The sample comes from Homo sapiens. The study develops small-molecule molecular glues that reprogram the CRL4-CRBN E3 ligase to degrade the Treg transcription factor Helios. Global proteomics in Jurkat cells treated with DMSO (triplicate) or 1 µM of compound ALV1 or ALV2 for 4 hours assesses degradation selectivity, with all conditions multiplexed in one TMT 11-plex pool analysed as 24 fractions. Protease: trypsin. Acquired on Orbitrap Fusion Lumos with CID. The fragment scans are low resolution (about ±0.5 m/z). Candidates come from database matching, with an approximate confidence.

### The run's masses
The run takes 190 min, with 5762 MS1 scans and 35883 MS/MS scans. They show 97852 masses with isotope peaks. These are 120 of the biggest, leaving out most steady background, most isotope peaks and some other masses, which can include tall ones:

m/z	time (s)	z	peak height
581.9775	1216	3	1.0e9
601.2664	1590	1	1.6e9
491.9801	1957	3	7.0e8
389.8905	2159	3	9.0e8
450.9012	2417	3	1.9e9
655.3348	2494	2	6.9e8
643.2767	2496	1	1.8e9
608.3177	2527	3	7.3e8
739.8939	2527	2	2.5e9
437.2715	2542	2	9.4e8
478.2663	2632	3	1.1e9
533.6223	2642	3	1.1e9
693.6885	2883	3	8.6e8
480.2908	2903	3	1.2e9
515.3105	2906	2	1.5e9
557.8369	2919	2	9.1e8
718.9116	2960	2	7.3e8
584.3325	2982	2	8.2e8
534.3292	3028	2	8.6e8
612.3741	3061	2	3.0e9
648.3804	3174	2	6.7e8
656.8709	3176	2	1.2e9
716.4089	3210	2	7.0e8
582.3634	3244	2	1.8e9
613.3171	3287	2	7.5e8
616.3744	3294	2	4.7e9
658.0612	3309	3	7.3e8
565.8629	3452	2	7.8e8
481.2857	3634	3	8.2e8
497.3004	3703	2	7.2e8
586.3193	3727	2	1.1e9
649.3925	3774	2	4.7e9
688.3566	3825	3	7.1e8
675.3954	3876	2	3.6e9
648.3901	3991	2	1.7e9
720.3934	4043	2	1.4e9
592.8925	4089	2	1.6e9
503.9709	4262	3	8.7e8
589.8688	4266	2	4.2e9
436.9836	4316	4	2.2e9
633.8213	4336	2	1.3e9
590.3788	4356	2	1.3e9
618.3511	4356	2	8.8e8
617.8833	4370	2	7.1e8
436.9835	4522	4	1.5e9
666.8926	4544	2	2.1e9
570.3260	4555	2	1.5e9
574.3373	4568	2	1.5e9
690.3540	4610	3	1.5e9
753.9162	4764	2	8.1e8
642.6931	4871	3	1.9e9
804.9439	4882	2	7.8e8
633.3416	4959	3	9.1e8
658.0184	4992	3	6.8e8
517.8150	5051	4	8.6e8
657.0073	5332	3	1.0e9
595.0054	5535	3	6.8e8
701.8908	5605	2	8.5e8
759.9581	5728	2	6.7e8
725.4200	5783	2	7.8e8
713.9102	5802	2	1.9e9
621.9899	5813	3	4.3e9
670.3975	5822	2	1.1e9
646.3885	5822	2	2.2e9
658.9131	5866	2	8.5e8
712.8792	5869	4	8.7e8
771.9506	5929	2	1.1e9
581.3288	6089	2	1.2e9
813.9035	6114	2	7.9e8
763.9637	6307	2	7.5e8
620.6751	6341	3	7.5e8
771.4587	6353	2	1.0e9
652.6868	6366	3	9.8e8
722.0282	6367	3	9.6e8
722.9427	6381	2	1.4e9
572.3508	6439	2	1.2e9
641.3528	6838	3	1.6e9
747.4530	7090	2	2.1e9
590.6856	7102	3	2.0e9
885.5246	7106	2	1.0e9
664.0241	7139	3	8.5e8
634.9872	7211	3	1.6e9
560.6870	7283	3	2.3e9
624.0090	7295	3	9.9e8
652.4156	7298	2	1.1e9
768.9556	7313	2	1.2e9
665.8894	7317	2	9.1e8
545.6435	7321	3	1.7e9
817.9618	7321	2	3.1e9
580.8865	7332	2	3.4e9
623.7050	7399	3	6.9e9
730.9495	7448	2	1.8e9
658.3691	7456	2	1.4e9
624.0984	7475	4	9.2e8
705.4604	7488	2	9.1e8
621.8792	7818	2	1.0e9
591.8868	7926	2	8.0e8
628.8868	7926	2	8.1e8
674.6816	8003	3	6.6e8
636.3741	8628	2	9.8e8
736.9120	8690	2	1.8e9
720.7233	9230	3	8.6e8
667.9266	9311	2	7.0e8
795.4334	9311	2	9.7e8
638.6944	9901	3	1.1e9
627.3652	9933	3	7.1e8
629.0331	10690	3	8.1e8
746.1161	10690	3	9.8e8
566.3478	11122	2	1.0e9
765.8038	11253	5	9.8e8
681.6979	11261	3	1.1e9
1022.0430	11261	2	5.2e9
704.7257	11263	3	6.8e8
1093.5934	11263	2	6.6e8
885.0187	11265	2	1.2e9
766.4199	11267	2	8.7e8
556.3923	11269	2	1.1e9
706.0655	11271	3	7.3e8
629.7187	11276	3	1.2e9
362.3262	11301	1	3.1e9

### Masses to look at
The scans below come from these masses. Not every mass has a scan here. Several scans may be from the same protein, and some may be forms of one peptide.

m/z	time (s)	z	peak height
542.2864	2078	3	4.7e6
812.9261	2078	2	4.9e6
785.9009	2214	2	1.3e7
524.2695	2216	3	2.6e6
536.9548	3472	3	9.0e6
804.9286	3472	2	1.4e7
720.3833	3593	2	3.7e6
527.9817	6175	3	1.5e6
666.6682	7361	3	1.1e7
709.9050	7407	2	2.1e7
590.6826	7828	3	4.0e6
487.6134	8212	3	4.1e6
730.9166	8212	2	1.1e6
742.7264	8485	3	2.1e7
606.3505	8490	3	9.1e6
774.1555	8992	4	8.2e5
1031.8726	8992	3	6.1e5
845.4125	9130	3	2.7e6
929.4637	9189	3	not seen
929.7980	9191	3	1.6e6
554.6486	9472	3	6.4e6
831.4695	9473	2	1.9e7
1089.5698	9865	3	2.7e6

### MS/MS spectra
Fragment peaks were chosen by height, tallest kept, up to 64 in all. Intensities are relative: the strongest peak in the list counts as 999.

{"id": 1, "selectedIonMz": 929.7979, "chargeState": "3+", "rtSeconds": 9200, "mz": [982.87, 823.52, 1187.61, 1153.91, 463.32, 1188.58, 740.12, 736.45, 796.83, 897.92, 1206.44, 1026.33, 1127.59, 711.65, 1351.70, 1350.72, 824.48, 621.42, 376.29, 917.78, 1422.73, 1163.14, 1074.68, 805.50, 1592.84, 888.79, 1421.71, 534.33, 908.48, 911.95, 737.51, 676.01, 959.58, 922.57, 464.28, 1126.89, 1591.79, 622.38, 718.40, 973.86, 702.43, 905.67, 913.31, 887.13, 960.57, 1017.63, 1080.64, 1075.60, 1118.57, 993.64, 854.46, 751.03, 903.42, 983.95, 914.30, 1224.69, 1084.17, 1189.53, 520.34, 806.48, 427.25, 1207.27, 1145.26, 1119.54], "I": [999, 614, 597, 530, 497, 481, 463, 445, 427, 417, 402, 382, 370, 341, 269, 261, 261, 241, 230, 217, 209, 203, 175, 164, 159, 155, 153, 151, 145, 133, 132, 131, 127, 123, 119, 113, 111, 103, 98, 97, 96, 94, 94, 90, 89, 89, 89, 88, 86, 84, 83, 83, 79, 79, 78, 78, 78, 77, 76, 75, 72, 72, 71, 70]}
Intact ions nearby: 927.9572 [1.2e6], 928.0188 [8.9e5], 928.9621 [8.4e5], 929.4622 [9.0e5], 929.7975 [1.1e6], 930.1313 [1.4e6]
Top candidate: [+229.1629]-N[+0.9840]NDEGSLDIYAGLDSAVSDSASK[+229.1629]
Posterior probability: 45%
Alternative assignments: [+229.1629]-NN[+0.9840]DEGSLDIYAGLDSAVSDSASK[+229.1629] (30%); [+229.1629]-NNDEGSLDIYAGLDSAVSDSASK[+229.1629] isolated at M+1 (15%)
A deamidated peptide is hard to tell from a heavier isotope of the unmodified one.
From: CASP8-associated protein 2 (CASP8AP2, Q9UKL3)
What each peak is under the best match: 376.29 = y1 +K[+229.1629], 463.32 = y2 +S, 534.33 = y3 +A, 621.42 = y4 +S, 736.45 = y5 +D, 823.52 = y6 +S, 922.57 = y7 +V, 993.64 = y8 +A, 1080.64 = y9 +S, 1351.70 = b10, 1422.73 = b11 +A, 711.65 = b11(2+), 740.12 = b12(2+) +G, 1592.84 = b13 +L, 796.83 = b13(2+), 854.46 = b14(2+) +D, 897.92 = b15(2+) +S, 982.87 = b17(2+) +AV, 1026.33 = b18(2+) +S, 1084.17 = b19(2+) +D, 1127.59 = b20(2+) +S, 1163.14 = b21(2+) +A, 1206.44 = b22(2+) +S, 718.40 = y5-H2O, 805.50 = y6-H2O, 905.67 = y16-H2O(2+), 1017.63 = b18-H2O(2+), 1118.57 = b20-H2O(2+), 464.28 = y2+i, 622.38 = y4+i, 737.51 = y5+i, 824.48 = y6+i

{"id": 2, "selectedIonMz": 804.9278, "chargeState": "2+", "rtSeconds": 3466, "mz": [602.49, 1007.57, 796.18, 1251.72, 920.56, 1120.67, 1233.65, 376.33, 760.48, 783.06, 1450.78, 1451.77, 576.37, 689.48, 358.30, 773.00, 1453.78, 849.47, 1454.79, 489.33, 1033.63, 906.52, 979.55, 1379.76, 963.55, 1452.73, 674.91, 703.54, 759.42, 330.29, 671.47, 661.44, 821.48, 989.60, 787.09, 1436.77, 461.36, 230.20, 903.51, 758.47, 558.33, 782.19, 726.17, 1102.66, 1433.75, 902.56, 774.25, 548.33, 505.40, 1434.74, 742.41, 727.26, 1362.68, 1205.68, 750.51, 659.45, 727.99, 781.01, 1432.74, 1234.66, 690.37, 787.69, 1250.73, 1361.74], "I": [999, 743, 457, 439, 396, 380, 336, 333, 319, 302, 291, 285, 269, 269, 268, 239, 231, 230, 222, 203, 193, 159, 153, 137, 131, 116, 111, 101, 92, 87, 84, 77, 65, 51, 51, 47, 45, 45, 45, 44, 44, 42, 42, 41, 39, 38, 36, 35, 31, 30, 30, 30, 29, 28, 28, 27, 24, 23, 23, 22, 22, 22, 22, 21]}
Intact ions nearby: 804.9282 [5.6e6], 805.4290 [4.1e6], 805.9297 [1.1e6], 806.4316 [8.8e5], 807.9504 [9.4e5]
Top candidate: [+229.1629]-QMSLC[+57.0215]GTPEK[+229.1629]
Posterior probability: 99%
Alternative assignments: n/a
From: Ubiquitin carboxyl-terminal hydrolase 24 (USP24, Q9UPU5)
What each peak is: 376.33 = y1 +K[+229.1629], 505.40 = y2 +E, 602.49 = y3 +P, 703.54 = y4 +T, 760.48 = y5 +G, 920.56 = y6 +C[+57.0215], 1033.63 = y7 +L, 1120.67 = y8 +S, 1251.72 = y9 +M, 358.30 = b1 +[+229.1629]-Q, 489.33 = b2 +M, 576.37 = b3 +S, 689.48 = b4 +L, 849.47 = b5 +C[+57.0215], 906.52 = b6 +G, 1007.57 = b7 +T, 1233.65 = b9 +PE, 742.41 = y5-H2O, 902.56 = y6-H2O, 903.51 = y6-NH3, 1102.66 = y8-H2O, 558.33 = b3-H2O, 671.47 = b4-H2O, 989.60 = b7-H2O, 330.29 = a1, 461.36 = a2, 548.33 = a3, 661.44 = a4, 821.48 = a5, 979.55 = a7, 1205.68 = a9, 796.18 = precursor-H2O(2+), 690.37 = b4+i

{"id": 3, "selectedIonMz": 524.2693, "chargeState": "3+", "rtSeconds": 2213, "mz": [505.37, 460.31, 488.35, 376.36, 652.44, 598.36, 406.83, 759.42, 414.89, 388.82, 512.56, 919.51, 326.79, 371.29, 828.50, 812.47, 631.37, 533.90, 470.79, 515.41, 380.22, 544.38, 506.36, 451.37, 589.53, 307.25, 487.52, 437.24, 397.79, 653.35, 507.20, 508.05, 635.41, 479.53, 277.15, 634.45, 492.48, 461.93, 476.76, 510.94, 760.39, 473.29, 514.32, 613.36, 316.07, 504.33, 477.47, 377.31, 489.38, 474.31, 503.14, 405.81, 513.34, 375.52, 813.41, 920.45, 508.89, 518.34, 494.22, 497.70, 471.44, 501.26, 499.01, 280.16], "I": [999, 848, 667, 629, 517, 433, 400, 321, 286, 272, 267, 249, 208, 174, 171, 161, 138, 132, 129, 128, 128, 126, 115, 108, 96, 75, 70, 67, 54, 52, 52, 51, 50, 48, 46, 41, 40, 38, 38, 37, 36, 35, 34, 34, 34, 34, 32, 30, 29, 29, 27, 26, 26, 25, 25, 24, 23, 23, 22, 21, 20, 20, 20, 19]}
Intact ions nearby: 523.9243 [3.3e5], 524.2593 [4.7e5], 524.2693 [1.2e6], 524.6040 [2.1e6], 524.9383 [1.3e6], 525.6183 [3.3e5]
Top candidate: [+229.1629]-ENASQC[+57.0215]FEK[+229.1629]
Posterior probability: 99%
Alternative assignments: n/a
From: RNA polymerase-associated protein CTR9 homolog (CTR9, Q6PD62)
What each peak is: 376.36 = y1 +K[+229.1629], 505.37 = y2 +E, 652.44 = y3 +F, 326.79 = y3(2+), 812.47 = y4 +C[+57.0215], 406.83 = y4(2+), 470.79 = y5(2+) +Q, 514.32 = y6(2+) +S, 473.29 = b2 +[+229.1629]-EN, 544.38 = b3 +A, 631.37 = b4 +S, 759.42 = b5 +Q, 380.22 = b5(2+), 919.51 = b6 +C[+57.0215], 460.31 = b6(2+), 533.90 = b7(2+) +F, 598.36 = b8(2+) +E, 488.35 = y2-NH3, 634.45 = y3-H2O, 635.41 = y3-NH3, 613.36 = b4-H2O, 371.29 = b5-H2O(2+), 451.37 = b6-H2O(2+), 589.53 = b8-H2O(2+), 377.31 = y1+i, 489.38 = y2-NH3+i, 506.36 = y2+i, 653.35 = y3+i, 760.39 = b5+i, 813.41 = y4+i, 920.45 = b6+i

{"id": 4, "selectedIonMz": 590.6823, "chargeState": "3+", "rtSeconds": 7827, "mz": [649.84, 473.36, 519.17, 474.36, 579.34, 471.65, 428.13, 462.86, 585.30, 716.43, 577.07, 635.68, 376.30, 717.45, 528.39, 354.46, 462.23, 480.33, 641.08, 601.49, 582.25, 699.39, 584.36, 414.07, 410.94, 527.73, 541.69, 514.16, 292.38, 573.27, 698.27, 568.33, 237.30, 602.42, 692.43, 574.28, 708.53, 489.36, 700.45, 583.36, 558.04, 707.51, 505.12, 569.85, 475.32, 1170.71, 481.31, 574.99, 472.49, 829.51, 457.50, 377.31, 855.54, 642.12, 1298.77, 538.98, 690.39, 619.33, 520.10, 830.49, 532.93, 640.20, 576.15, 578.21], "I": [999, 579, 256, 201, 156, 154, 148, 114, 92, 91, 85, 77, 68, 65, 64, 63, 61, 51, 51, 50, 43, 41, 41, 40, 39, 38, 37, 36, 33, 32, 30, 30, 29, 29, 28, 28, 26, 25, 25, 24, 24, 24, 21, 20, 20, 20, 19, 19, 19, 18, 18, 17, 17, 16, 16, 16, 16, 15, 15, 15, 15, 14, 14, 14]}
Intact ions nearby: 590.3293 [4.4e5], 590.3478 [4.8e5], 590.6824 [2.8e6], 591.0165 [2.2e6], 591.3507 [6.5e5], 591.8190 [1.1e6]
Top candidate: [+229.1629]-IHINFSLDQPK[+229.1629]
Posterior probability: 99%
Alternative assignments: n/a
From: Transcription initiation factor TFIID subunit 2 (TAF2, Q6P1X5)
What each peak is: 376.30 = y1 +K[+229.1629], 473.36 = y2 +P, 237.30 = y2(2+), 601.49 = y3 +Q, 716.43 = y4 +D, 829.51 = y5 +L, 480.33 = b2 +[+229.1629]-IH, 707.51 = b4 +IN, 354.46 = b4(2+), 428.13 = b5(2+) +F, 471.65 = b6(2+) +S, 585.30 = b8(2+) +LD, 649.84 = b9(2+) +Q, 584.36 = y3-NH3, 699.39 = y4-NH3, 577.07 = b8-NH3(2+), 519.17 = b7-H2O(2+) or b7-NH3(2+), 377.31 = y1+i, 474.36 = y2+i, 481.31 = b2+i

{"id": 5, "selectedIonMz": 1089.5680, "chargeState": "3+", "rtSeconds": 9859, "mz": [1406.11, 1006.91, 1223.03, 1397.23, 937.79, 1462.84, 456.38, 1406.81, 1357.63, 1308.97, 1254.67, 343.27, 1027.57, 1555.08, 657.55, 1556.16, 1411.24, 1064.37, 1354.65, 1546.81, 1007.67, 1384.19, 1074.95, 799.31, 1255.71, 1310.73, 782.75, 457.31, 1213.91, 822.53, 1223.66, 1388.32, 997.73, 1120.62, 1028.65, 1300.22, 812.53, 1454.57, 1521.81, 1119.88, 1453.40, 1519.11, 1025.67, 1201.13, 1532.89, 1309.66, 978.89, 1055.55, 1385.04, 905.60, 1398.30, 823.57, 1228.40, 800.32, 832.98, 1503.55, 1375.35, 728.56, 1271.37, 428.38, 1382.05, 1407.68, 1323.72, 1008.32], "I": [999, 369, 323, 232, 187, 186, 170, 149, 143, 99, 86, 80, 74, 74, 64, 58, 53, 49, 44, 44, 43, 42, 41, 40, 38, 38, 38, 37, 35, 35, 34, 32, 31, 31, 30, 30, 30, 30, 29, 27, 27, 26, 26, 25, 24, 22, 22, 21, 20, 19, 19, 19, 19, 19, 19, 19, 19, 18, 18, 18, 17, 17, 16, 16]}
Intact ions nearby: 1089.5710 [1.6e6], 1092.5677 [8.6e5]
Top candidate: no peptide assigned

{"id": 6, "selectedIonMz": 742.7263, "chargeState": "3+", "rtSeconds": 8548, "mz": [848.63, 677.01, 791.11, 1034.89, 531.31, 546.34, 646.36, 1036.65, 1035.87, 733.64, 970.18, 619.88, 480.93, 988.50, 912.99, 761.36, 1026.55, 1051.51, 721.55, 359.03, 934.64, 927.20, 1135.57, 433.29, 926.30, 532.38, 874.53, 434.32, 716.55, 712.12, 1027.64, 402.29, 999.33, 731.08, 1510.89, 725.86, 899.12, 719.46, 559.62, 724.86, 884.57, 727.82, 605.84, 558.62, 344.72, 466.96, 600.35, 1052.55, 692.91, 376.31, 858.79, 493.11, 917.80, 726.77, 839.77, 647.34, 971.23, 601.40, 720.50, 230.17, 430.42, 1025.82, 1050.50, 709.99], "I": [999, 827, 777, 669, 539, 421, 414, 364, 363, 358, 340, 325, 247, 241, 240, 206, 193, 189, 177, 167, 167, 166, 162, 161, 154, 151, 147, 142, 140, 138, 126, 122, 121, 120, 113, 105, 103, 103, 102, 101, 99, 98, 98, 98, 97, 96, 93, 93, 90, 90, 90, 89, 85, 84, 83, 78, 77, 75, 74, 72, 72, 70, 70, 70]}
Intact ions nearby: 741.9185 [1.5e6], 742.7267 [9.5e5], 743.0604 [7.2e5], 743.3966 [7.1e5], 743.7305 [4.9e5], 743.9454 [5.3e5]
Top candidate: [+229.1629]-EK[+229.1629]PFMFNLDDENIR
Posterior probability: 99%
Alternative assignments: n/a
From: Pleckstrin homology domain-containing family A member 2 (PLEKHA2, Q9HB19)
What each peak is: 402.29 = y3 +NIR, 531.31 = y4 +E, 646.36 = y5 +D, 761.36 = y6 +D, 874.53 = y7 +L, 988.50 = y8 +N, 1135.57 = y9 +F, 934.64 = y13(2+), 716.55 = b2 +[+229.1629]-EK[+229.1629], 359.03 = b2(2+), 480.93 = b4(2+) +PF, 546.34 = b5(2+) +M, 619.88 = b6(2+) +F, 677.01 = b7(2+) +N, 733.64 = b8(2+) +L, 791.11 = b9(2+) +D, 848.63 = b10(2+) +D, 912.99 = b11(2+) +E, 970.18 = b12(2+) +N, 1026.55 = b13(2+) +I, 532.38 = y4+i, 647.34 = y5+i

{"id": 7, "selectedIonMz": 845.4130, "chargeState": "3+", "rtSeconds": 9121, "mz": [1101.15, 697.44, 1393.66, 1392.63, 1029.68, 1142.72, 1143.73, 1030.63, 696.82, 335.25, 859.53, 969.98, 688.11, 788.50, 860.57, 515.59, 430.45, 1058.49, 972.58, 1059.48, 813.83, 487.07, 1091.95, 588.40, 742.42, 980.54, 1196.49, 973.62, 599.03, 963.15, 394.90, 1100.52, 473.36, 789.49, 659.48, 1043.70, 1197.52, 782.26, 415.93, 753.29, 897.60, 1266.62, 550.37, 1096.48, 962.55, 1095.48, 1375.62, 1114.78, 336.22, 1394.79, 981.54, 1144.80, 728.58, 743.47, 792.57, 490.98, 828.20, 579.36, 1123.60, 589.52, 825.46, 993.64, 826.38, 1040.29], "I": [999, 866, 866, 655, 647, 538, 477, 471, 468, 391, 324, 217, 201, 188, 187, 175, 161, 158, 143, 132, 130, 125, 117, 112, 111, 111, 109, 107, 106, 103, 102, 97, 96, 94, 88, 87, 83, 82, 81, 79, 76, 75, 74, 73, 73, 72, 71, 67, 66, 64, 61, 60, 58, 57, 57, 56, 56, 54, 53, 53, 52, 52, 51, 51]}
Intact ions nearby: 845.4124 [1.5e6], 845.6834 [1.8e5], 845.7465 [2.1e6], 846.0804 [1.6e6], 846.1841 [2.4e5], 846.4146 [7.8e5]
Top candidate: [+229.1629]-NLMAEALGIPVTDHTYEDC[+57.0215]R
Posterior probability: 99%
Alternative assignments: n/a
From: Lysophosphatidylcholine acyltransferase 2 (LPCAT2, Q7L5N7)
What each peak is: 335.25 = y2 +C[+57.0215]R, 579.36 = y4 +ED, 742.42 = y5 +Y, 980.54 = y7 +HT, 490.98 = y7(2+), 1095.48 = y8 +D, 1196.49 = y9 +T, 599.03 = y9(2+), 1392.63 = y11 +PV, 696.82 = y11(2+), 753.29 = y12(2+) +I, 782.26 = y13(2+) +G, 588.40 = b3 +[+229.1629]-NLM, 659.48 = b4 +A, 788.50 = b5 +E, 394.90 = b5(2+), 859.53 = b6 +A, 430.45 = b6(2+), 972.58 = b7 +L, 487.07 = b7(2+), 1029.68 = b8 +G, 1142.72 = b9 +I, 1100.52 = b18(2+), 825.46 = y6-H2O, 1375.62 = y11-NH3, 1114.78 = a9, 515.59 = b8(2+) or y13-H2O(3+), 589.52 = b3+i, 743.47 = y5+i, 789.49 = b5+i, 860.57 = b6+i, 973.62 = b7+i, 981.54 = y7+i, 1030.63 = b8+i, 1143.73 = b9+i, 1197.52 = y9+i

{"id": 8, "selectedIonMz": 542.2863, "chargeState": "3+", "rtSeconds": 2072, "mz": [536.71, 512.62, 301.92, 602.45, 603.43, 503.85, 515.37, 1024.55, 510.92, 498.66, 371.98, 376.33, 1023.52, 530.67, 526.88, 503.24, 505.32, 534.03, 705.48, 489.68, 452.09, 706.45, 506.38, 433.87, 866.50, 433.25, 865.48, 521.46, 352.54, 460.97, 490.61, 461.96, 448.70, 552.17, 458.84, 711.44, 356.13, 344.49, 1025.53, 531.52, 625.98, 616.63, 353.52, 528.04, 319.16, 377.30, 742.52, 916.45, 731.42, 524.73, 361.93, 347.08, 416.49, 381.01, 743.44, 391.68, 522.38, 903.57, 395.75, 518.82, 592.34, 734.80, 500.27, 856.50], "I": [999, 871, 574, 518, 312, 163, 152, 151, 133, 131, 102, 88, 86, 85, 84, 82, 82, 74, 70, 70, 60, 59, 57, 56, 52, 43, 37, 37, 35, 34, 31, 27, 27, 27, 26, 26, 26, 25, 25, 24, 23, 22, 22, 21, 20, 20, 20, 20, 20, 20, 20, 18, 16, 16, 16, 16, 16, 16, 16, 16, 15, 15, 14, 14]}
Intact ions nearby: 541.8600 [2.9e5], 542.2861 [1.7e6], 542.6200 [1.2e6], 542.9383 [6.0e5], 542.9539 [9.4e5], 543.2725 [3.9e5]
Relative to scan 2, this peptide measures about 16.00 Da heavier. Shared peaks include scan 2's y1 and y3. Shifted by that mass: that scan's b4 to 705.48, b5 to 865.48, b7 to 1023.52.
Top candidate: [+229.1629]-QM[+15.9949]SLC[+57.0215]GTPEK[+229.1629]
Posterior probability: 99%
Alternative assignments: n/a
From: Ubiquitin carboxyl-terminal hydrolase 24 (USP24, Q9UPU5)
What each peak is: 376.33 = y1 +K[+229.1629], 602.45 = y3 +PE, 301.92 = y3(2+), 460.97 = y6(2+) +C[+57.0215]GT, 705.48 = b4, 865.48 = b5 +C[+57.0215], 433.25 = b5(2+), 1023.52 = b7 +GT, 512.62 = b7(2+), 742.52 = y5-H2O, 371.98 = y5-H2O(2+), 503.24 = b7-H2O(2+), 505.32 = y2 or b2, 536.71 = precursor-H2O(3+), 377.30 = y1+i

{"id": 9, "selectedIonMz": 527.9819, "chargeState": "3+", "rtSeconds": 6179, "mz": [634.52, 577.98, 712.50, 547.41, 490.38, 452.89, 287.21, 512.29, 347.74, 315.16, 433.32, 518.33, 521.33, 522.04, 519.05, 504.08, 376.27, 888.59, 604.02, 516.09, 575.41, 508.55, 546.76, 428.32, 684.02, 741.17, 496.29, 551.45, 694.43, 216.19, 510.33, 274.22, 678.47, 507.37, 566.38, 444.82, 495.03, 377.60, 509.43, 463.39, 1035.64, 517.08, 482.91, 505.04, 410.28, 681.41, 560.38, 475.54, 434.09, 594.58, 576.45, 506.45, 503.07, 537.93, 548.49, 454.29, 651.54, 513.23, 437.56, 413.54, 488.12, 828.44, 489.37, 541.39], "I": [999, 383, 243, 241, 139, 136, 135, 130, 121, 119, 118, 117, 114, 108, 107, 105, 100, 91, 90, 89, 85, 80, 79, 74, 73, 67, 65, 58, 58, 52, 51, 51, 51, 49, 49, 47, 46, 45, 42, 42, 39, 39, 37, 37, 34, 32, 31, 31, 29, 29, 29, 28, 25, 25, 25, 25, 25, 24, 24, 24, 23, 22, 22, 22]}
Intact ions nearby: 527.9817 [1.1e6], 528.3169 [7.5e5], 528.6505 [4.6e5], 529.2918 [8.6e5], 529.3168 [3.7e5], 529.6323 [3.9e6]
Top candidate: TGGVLLHPIFGGGK[+229.1629]
Posterior probability: 99%
Alternative assignments: n/a
From: Transcription initiation factor TFIID subunit 2 (TAF2, Q6P1X5)
What each peak is: 376.27 = y1 +K[+229.1629], 433.32 = y2 +G, 490.38 = y3 +G, 547.41 = y4 +G, 274.22 = y4(2+), 694.43 = y5 +F, 347.74 = y5(2+), 452.89 = y7(2+) +PI, 521.33 = y8(2+) +H, 577.98 = y9(2+) +L, 634.52 = y10(2+) +L, 684.02 = y11(2+) +V, 712.50 = y12(2+) +G, 741.17 = y13(2+) +G, 216.19 = b3 +TGG, 315.16 = b4 +V, 428.32 = b5 +L, 541.39 = b6 +L, 678.47 = b7 +H, 888.59 = b9 +PI, 1035.64 = b10 +F, 518.33 = b10(2+), 575.41 = b12(2+) +GG, 604.02 = b13(2+) +G, 410.28 = b5-H2O, 287.21 = a4, 548.49 = y4+i

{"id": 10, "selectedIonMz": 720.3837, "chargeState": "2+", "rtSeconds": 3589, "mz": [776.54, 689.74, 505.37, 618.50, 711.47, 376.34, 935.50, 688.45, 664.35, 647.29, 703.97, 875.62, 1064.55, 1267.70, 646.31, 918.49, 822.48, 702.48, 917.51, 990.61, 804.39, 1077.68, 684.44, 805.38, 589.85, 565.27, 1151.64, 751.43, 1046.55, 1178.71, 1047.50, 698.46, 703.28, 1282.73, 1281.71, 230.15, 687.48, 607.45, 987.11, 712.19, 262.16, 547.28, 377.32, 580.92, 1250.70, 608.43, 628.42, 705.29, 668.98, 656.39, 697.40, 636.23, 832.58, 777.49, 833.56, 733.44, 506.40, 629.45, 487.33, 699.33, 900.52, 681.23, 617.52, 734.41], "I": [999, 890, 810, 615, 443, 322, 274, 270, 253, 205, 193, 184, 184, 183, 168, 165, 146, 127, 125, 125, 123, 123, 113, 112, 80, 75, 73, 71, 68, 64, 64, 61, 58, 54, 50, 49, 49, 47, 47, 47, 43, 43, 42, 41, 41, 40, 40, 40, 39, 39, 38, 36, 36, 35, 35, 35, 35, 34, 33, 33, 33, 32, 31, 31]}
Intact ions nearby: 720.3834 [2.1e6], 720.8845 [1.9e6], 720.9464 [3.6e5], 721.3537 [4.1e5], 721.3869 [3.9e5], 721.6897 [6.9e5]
Top candidate: FNTSDVSAIEK[+229.1629]
Posterior probability: 99%
Alternative assignments: n/a
From: Hexokinase-1 (HK1, P19367)
What each peak is: 376.34 = y1 +K[+229.1629], 505.37 = y2 +E, 618.50 = y3 +I, 689.74 = y4 +A, 776.54 = y5 +S, 875.62 = y6 +V, 990.61 = y7 +D, 1077.68 = y8 +S, 1178.71 = y9 +T, 589.85 = y9(2+), 262.16 = b2 +FN, 565.27 = b5 +TSD, 664.35 = b6 +V, 751.43 = b7 +S, 822.48 = b8 +A, 935.50 = b9 +I, 1064.55 = b10 +E, 487.33 = y2-H2O, 547.28 = b5-H2O, 646.31 = b6-H2O, 647.29 = b6-NH3, 733.44 = b7-H2O, 804.39 = b8-H2O, 917.51 = b9-H2O, 918.49 = b9-NH3, 1046.55 = b10-H2O, 711.47 = precursor-H2O(2+), 377.32 = y1+i, 506.40 = y2+i, 777.49 = y5+i

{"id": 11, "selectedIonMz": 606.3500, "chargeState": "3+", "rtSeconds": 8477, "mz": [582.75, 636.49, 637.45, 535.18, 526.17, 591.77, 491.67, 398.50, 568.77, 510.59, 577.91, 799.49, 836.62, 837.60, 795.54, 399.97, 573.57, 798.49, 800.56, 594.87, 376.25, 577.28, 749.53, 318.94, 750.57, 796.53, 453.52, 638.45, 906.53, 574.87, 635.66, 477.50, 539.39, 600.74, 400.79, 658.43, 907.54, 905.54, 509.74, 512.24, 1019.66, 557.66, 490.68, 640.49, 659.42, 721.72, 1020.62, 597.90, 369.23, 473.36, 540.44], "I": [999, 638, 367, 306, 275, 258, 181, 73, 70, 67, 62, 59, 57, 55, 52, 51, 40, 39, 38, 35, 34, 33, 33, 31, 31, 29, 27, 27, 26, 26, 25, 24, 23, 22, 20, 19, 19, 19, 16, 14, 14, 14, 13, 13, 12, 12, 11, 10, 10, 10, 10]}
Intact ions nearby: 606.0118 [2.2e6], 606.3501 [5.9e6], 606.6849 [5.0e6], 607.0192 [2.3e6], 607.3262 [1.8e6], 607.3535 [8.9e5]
Top candidate: [+229.1629]-VLTDHWSIPYK[+229.1629]
Posterior probability: 99%
Alternative assignments: n/a
From: Ubiquitin carboxyl-terminal hydrolase 24 (USP24, Q9UPU5)
What each peak is: 376.25 = y1 +K[+229.1629], 539.39 = y2 +Y, 636.49 = y3 +P, 318.94 = y3(2+), 749.53 = y4 +I, 836.62 = y5 +S, 795.54 = b5, 398.50 = b5(2+), 535.18 = b7(2+) +WS, 591.77 = b8(2+) +I, 526.17 = b7-H2O(2+), 540.44 = y2+i, 796.53 = b5+i

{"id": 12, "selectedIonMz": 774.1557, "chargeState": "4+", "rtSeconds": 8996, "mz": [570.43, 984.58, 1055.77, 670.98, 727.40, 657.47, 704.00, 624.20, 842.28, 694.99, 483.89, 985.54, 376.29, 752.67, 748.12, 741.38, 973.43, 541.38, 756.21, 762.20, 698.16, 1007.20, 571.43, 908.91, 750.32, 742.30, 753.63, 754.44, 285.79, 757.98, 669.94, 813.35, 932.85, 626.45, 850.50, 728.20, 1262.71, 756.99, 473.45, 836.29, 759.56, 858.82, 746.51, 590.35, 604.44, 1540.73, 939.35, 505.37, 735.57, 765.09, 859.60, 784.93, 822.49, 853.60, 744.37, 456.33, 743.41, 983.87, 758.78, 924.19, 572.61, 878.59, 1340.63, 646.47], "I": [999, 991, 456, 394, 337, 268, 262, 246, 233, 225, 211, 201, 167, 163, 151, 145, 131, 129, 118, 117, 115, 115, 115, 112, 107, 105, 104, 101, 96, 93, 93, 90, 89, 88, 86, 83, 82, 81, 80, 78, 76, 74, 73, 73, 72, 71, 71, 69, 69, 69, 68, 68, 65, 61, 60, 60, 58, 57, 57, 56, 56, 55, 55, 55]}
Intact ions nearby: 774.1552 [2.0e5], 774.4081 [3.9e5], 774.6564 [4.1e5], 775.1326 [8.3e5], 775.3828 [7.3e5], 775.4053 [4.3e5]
Top candidate: [+229.1629]-MQTPPSLPPC[+57.0215]PESAGAATTEALSPPK[+229.1629]
Posterior probability: 90%
Alternative assignments: n/a
From: Nuclear envelope pore membrane protein POM 121 (POM121, Q96HA1) (or a close relative)
What each peak is: 376.29 = y1 +K[+229.1629], 473.45 = y2 +P, 570.43 = y3 +P, 285.79 = y3(2+), 657.47 = y4 +S, 878.59 = y16(2+), 1007.20 = y18(2+) +PC[+57.0215], 1055.77 = y19(2+) +P, 590.35 = b3 +[+229.1629]-MQT, 984.58 = b7, 541.38 = b8(2+) +P, 669.94 = b10(2+) +PC[+57.0215], 1262.71 = b23(2+), 456.33 = y2-NH3, 571.43 = y3+i, 985.54 = b7+i

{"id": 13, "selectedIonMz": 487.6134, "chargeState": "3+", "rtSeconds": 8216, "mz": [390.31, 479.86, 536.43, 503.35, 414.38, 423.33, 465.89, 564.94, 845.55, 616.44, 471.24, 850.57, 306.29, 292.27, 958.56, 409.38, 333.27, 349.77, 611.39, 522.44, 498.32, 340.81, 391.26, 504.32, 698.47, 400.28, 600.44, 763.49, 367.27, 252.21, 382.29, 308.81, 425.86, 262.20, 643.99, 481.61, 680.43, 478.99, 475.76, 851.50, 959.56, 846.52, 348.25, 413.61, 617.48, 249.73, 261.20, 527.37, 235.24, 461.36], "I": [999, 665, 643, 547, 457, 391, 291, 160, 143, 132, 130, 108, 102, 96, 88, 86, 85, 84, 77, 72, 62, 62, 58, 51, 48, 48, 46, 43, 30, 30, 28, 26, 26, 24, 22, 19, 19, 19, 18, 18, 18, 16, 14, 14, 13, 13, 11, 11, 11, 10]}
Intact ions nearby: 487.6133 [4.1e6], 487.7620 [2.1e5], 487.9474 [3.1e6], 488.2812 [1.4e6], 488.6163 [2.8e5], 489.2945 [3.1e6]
Top candidate: [+229.1629]-HMISFLLGASR
Posterior probability: 99%
Alternative assignments: n/a
From: Ubiquitin carboxyl-terminal hydrolase 24 (USP24, Q9UPU5)
What each peak is: 262.20 = y2 +SR, 333.27 = y3 +A, 390.31 = y4 +G, 503.35 = y5 +L, 252.21 = y5(2+), 616.44 = y6 +L, 308.81 = y6(2+), 763.49 = y7 +F, 382.29 = y7(2+), 850.57 = y8 +S, 425.86 = y8(2+), 367.27 = b1 +[+229.1629]-H, 498.32 = b2 +M, 611.39 = b3 +I, 306.29 = b3(2+), 698.47 = b4 +S, 349.77 = b4(2+), 845.55 = b5 +F, 423.33 = b5(2+), 958.56 = b6 +L, 479.86 = b6(2+), 536.43 = b7(2+) +L, 564.94 = b8(2+) +G, 600.44 = b9(2+) +A, 643.99 = b10(2+) +S, 414.38 = b5-H2O(2+), 391.26 = y4+i, 504.32 = y5+i, 617.48 = y6+i, 846.52 = b5+i, 851.50 = y8+i, 959.56 = b6+i

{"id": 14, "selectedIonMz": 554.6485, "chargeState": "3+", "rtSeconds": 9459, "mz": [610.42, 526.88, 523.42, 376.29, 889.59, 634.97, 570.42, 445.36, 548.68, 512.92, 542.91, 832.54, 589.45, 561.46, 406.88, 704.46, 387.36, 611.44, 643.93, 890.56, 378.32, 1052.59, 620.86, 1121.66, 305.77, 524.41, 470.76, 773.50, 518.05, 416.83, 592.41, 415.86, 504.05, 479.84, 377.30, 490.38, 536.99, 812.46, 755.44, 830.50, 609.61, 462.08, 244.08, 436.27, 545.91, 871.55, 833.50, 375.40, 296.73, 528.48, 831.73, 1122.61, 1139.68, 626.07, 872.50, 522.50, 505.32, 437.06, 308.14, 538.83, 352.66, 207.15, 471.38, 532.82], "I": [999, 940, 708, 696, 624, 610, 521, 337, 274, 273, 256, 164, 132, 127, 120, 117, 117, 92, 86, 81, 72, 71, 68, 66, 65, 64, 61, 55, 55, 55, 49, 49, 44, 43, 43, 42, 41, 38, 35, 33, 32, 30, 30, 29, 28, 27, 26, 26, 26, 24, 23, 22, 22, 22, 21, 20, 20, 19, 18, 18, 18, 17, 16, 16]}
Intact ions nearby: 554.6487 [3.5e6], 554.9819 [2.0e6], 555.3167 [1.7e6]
Top candidate: [+229.1629]-FLVDQGYSFK[+229.1629]
Posterior probability: 99%
Alternative assignments: n/a
From: General transcription and DNA repair factor IIH helicase/translocase subunit XPB (ERCC3, P19447)
What each peak is: 376.29 = y1 +K[+229.1629], 523.42 = y2 +F, 610.42 = y3 +S, 305.77 = y3(2+), 773.50 = y4 +Y, 387.36 = y4(2+), 830.50 = y5 +G, 415.86 = y5(2+), 479.84 = y6(2+) +Q, 490.38 = b2 +[+229.1629]-FL, 589.45 = b3 +V, 704.46 = b4 +D, 832.54 = b5 +Q, 416.83 = b5(2+), 889.59 = b6 +G, 445.36 = b6(2+), 1052.59 = b7 +Y, 526.88 = b7(2+), 1139.68 = b8 +S, 570.42 = b8(2+), 592.41 = y3-H2O, 755.44 = y4-H2O, 812.46 = y5-H2O, 406.88 = y5-H2O(2+), 871.55 = b6-H2O, 436.27 = b6-H2O(2+), 1121.66 = b8-H2O, 561.46 = a3 or b8-H2O(2+), 548.68 = precursor-H2O(3+), 524.41 = y2+i, 611.44 = y3+i, 833.50 = b5+i, 890.56 = b6+i

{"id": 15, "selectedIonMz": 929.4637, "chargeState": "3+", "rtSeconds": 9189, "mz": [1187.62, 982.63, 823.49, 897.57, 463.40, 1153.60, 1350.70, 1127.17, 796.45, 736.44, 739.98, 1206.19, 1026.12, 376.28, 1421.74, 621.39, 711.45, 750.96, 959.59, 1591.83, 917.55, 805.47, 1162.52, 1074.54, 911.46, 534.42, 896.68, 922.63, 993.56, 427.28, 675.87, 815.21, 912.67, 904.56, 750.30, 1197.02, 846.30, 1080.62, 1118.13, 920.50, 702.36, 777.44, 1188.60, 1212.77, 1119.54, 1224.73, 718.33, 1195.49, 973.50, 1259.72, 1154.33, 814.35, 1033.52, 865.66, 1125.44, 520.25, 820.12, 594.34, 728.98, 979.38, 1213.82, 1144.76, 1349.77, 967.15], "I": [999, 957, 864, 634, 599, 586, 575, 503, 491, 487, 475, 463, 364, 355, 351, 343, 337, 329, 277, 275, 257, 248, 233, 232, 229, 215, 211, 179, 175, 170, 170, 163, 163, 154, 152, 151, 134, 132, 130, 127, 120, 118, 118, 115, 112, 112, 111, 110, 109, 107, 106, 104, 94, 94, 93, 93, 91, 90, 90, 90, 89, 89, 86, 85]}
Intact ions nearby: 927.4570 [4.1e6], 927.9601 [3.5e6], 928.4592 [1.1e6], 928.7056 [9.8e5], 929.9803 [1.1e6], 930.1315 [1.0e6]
Top candidate: [+229.1629]-NNDEGSLDIYAGLDSAVSDSASK[+229.1629]
Posterior probability: 99%
Alternative assignments: n/a
From: CASP8-associated protein 2 (CASP8AP2, Q9UKL3)
What each peak is: 376.28 = y1 +K[+229.1629], 463.40 = y2 +S, 534.42 = y3 +A, 621.39 = y4 +S, 736.44 = y5 +D, 823.49 = y6 +S, 922.63 = y7 +V, 993.56 = y8 +A, 1080.62 = y9 +S, 702.36 = b4, 846.30 = b6 +GS, 959.59 = b7 +L, 1074.54 = b8 +D, 1187.62 = b9 +I, 1350.70 = b10 +Y, 1421.74 = b11 +A, 711.45 = b11(2+), 739.98 = b12(2+) +G, 1591.83 = b13 +L, 796.45 = b13(2+), 897.57 = b15(2+) +DS, 982.63 = b17(2+) +AV, 1026.12 = b18(2+) +S, 1127.17 = b20(2+) +DS, 1162.52 = b21(2+) +A, 1206.19 = b22(2+) +S, 805.47 = y6-H2O, 904.56 = y7-H2O, 973.50 = b17-H2O(2+), 1118.13 = b20-H2O(2+), 1153.60 = b21-H2O(2+), 1188.60 = b9+i

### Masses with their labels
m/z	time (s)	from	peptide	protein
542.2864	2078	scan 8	[+229.1629]-QM[+15.9949]SLC[+57.0215]GTPEK[+229.1629]	USP24
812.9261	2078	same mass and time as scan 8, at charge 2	[+229.1629]-QM[+15.9949]SLC[+57.0215]GTPEK[+229.1629]	USP24
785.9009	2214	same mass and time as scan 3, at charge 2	[+229.1629]-ENASQC[+57.0215]FEK[+229.1629]	CTR9
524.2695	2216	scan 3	[+229.1629]-ENASQC[+57.0215]FEK[+229.1629]	CTR9
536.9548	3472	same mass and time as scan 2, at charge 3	[+229.1629]-QMSLC[+57.0215]GTPEK[+229.1629]	USP24
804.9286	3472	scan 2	[+229.1629]-QMSLC[+57.0215]GTPEK[+229.1629]	USP24
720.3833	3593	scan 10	FNTSDVSAIEK[+229.1629]	HK1
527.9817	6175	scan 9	TGGVLLHPIFGGGK[+229.1629]	TAF2
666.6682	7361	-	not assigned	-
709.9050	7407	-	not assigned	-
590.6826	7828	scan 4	[+229.1629]-IHINFSLDQPK[+229.1629]	TAF2
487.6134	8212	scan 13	[+229.1629]-HMISFLLGASR	USP24
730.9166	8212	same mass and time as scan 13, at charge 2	[+229.1629]-HMISFLLGASR	USP24
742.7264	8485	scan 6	[+229.1629]-EK[+229.1629]PFMFNLDDENIR	PLEKHA2
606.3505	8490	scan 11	[+229.1629]-VLTDHWSIPYK[+229.1629]	USP24
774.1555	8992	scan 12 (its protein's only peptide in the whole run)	[+229.1629]-MQTPPSLPPC[+57.0215]PESAGAATTEALSPPK[+229.1629]	POM121 (or a close relative) (rests on one peptide)
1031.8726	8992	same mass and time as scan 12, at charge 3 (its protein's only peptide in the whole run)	[+229.1629]-MQTPPSLPPC[+57.0215]PESAGAATTEALSPPK[+229.1629]	POM121 (or a close relative) (rests on one peptide)
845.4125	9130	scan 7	[+229.1629]-NLMAEALGIPVTDHTYEDC[+57.0215]R	LPCAT2
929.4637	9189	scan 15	[+229.1629]-NNDEGSLDIYAGLDSAVSDSASK[+229.1629]	CASP8AP2
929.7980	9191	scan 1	[+229.1629]-N[+0.9840]NDEGSLDIYAGLDSAVSDSASK[+229.1629] (uncertain)	CASP8AP2
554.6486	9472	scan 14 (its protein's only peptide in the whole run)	[+229.1629]-FLVDQGYSFK[+229.1629]	ERCC3 (rests on one peptide)
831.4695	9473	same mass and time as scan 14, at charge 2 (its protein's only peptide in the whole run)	[+229.1629]-FLVDQGYSFK[+229.1629]	ERCC3 (rests on one peptide)
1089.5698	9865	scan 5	not assigned	-

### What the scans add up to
- Scans 2, 8, 11 and 13: 3 peptides of Ubiquitin carboxyl-terminal hydrolase 24 (USP24, Q9UPU5). These scans cover residues 135-145, 1283-1292 and 2311-2321 of its 2620 residues.
- Scans 4 and 9: 2 peptides of Transcription initiation factor TFIID subunit 2 (TAF2, Q6P1X5). These scans cover residues 146-156 and 409-422 of its 1199 residues.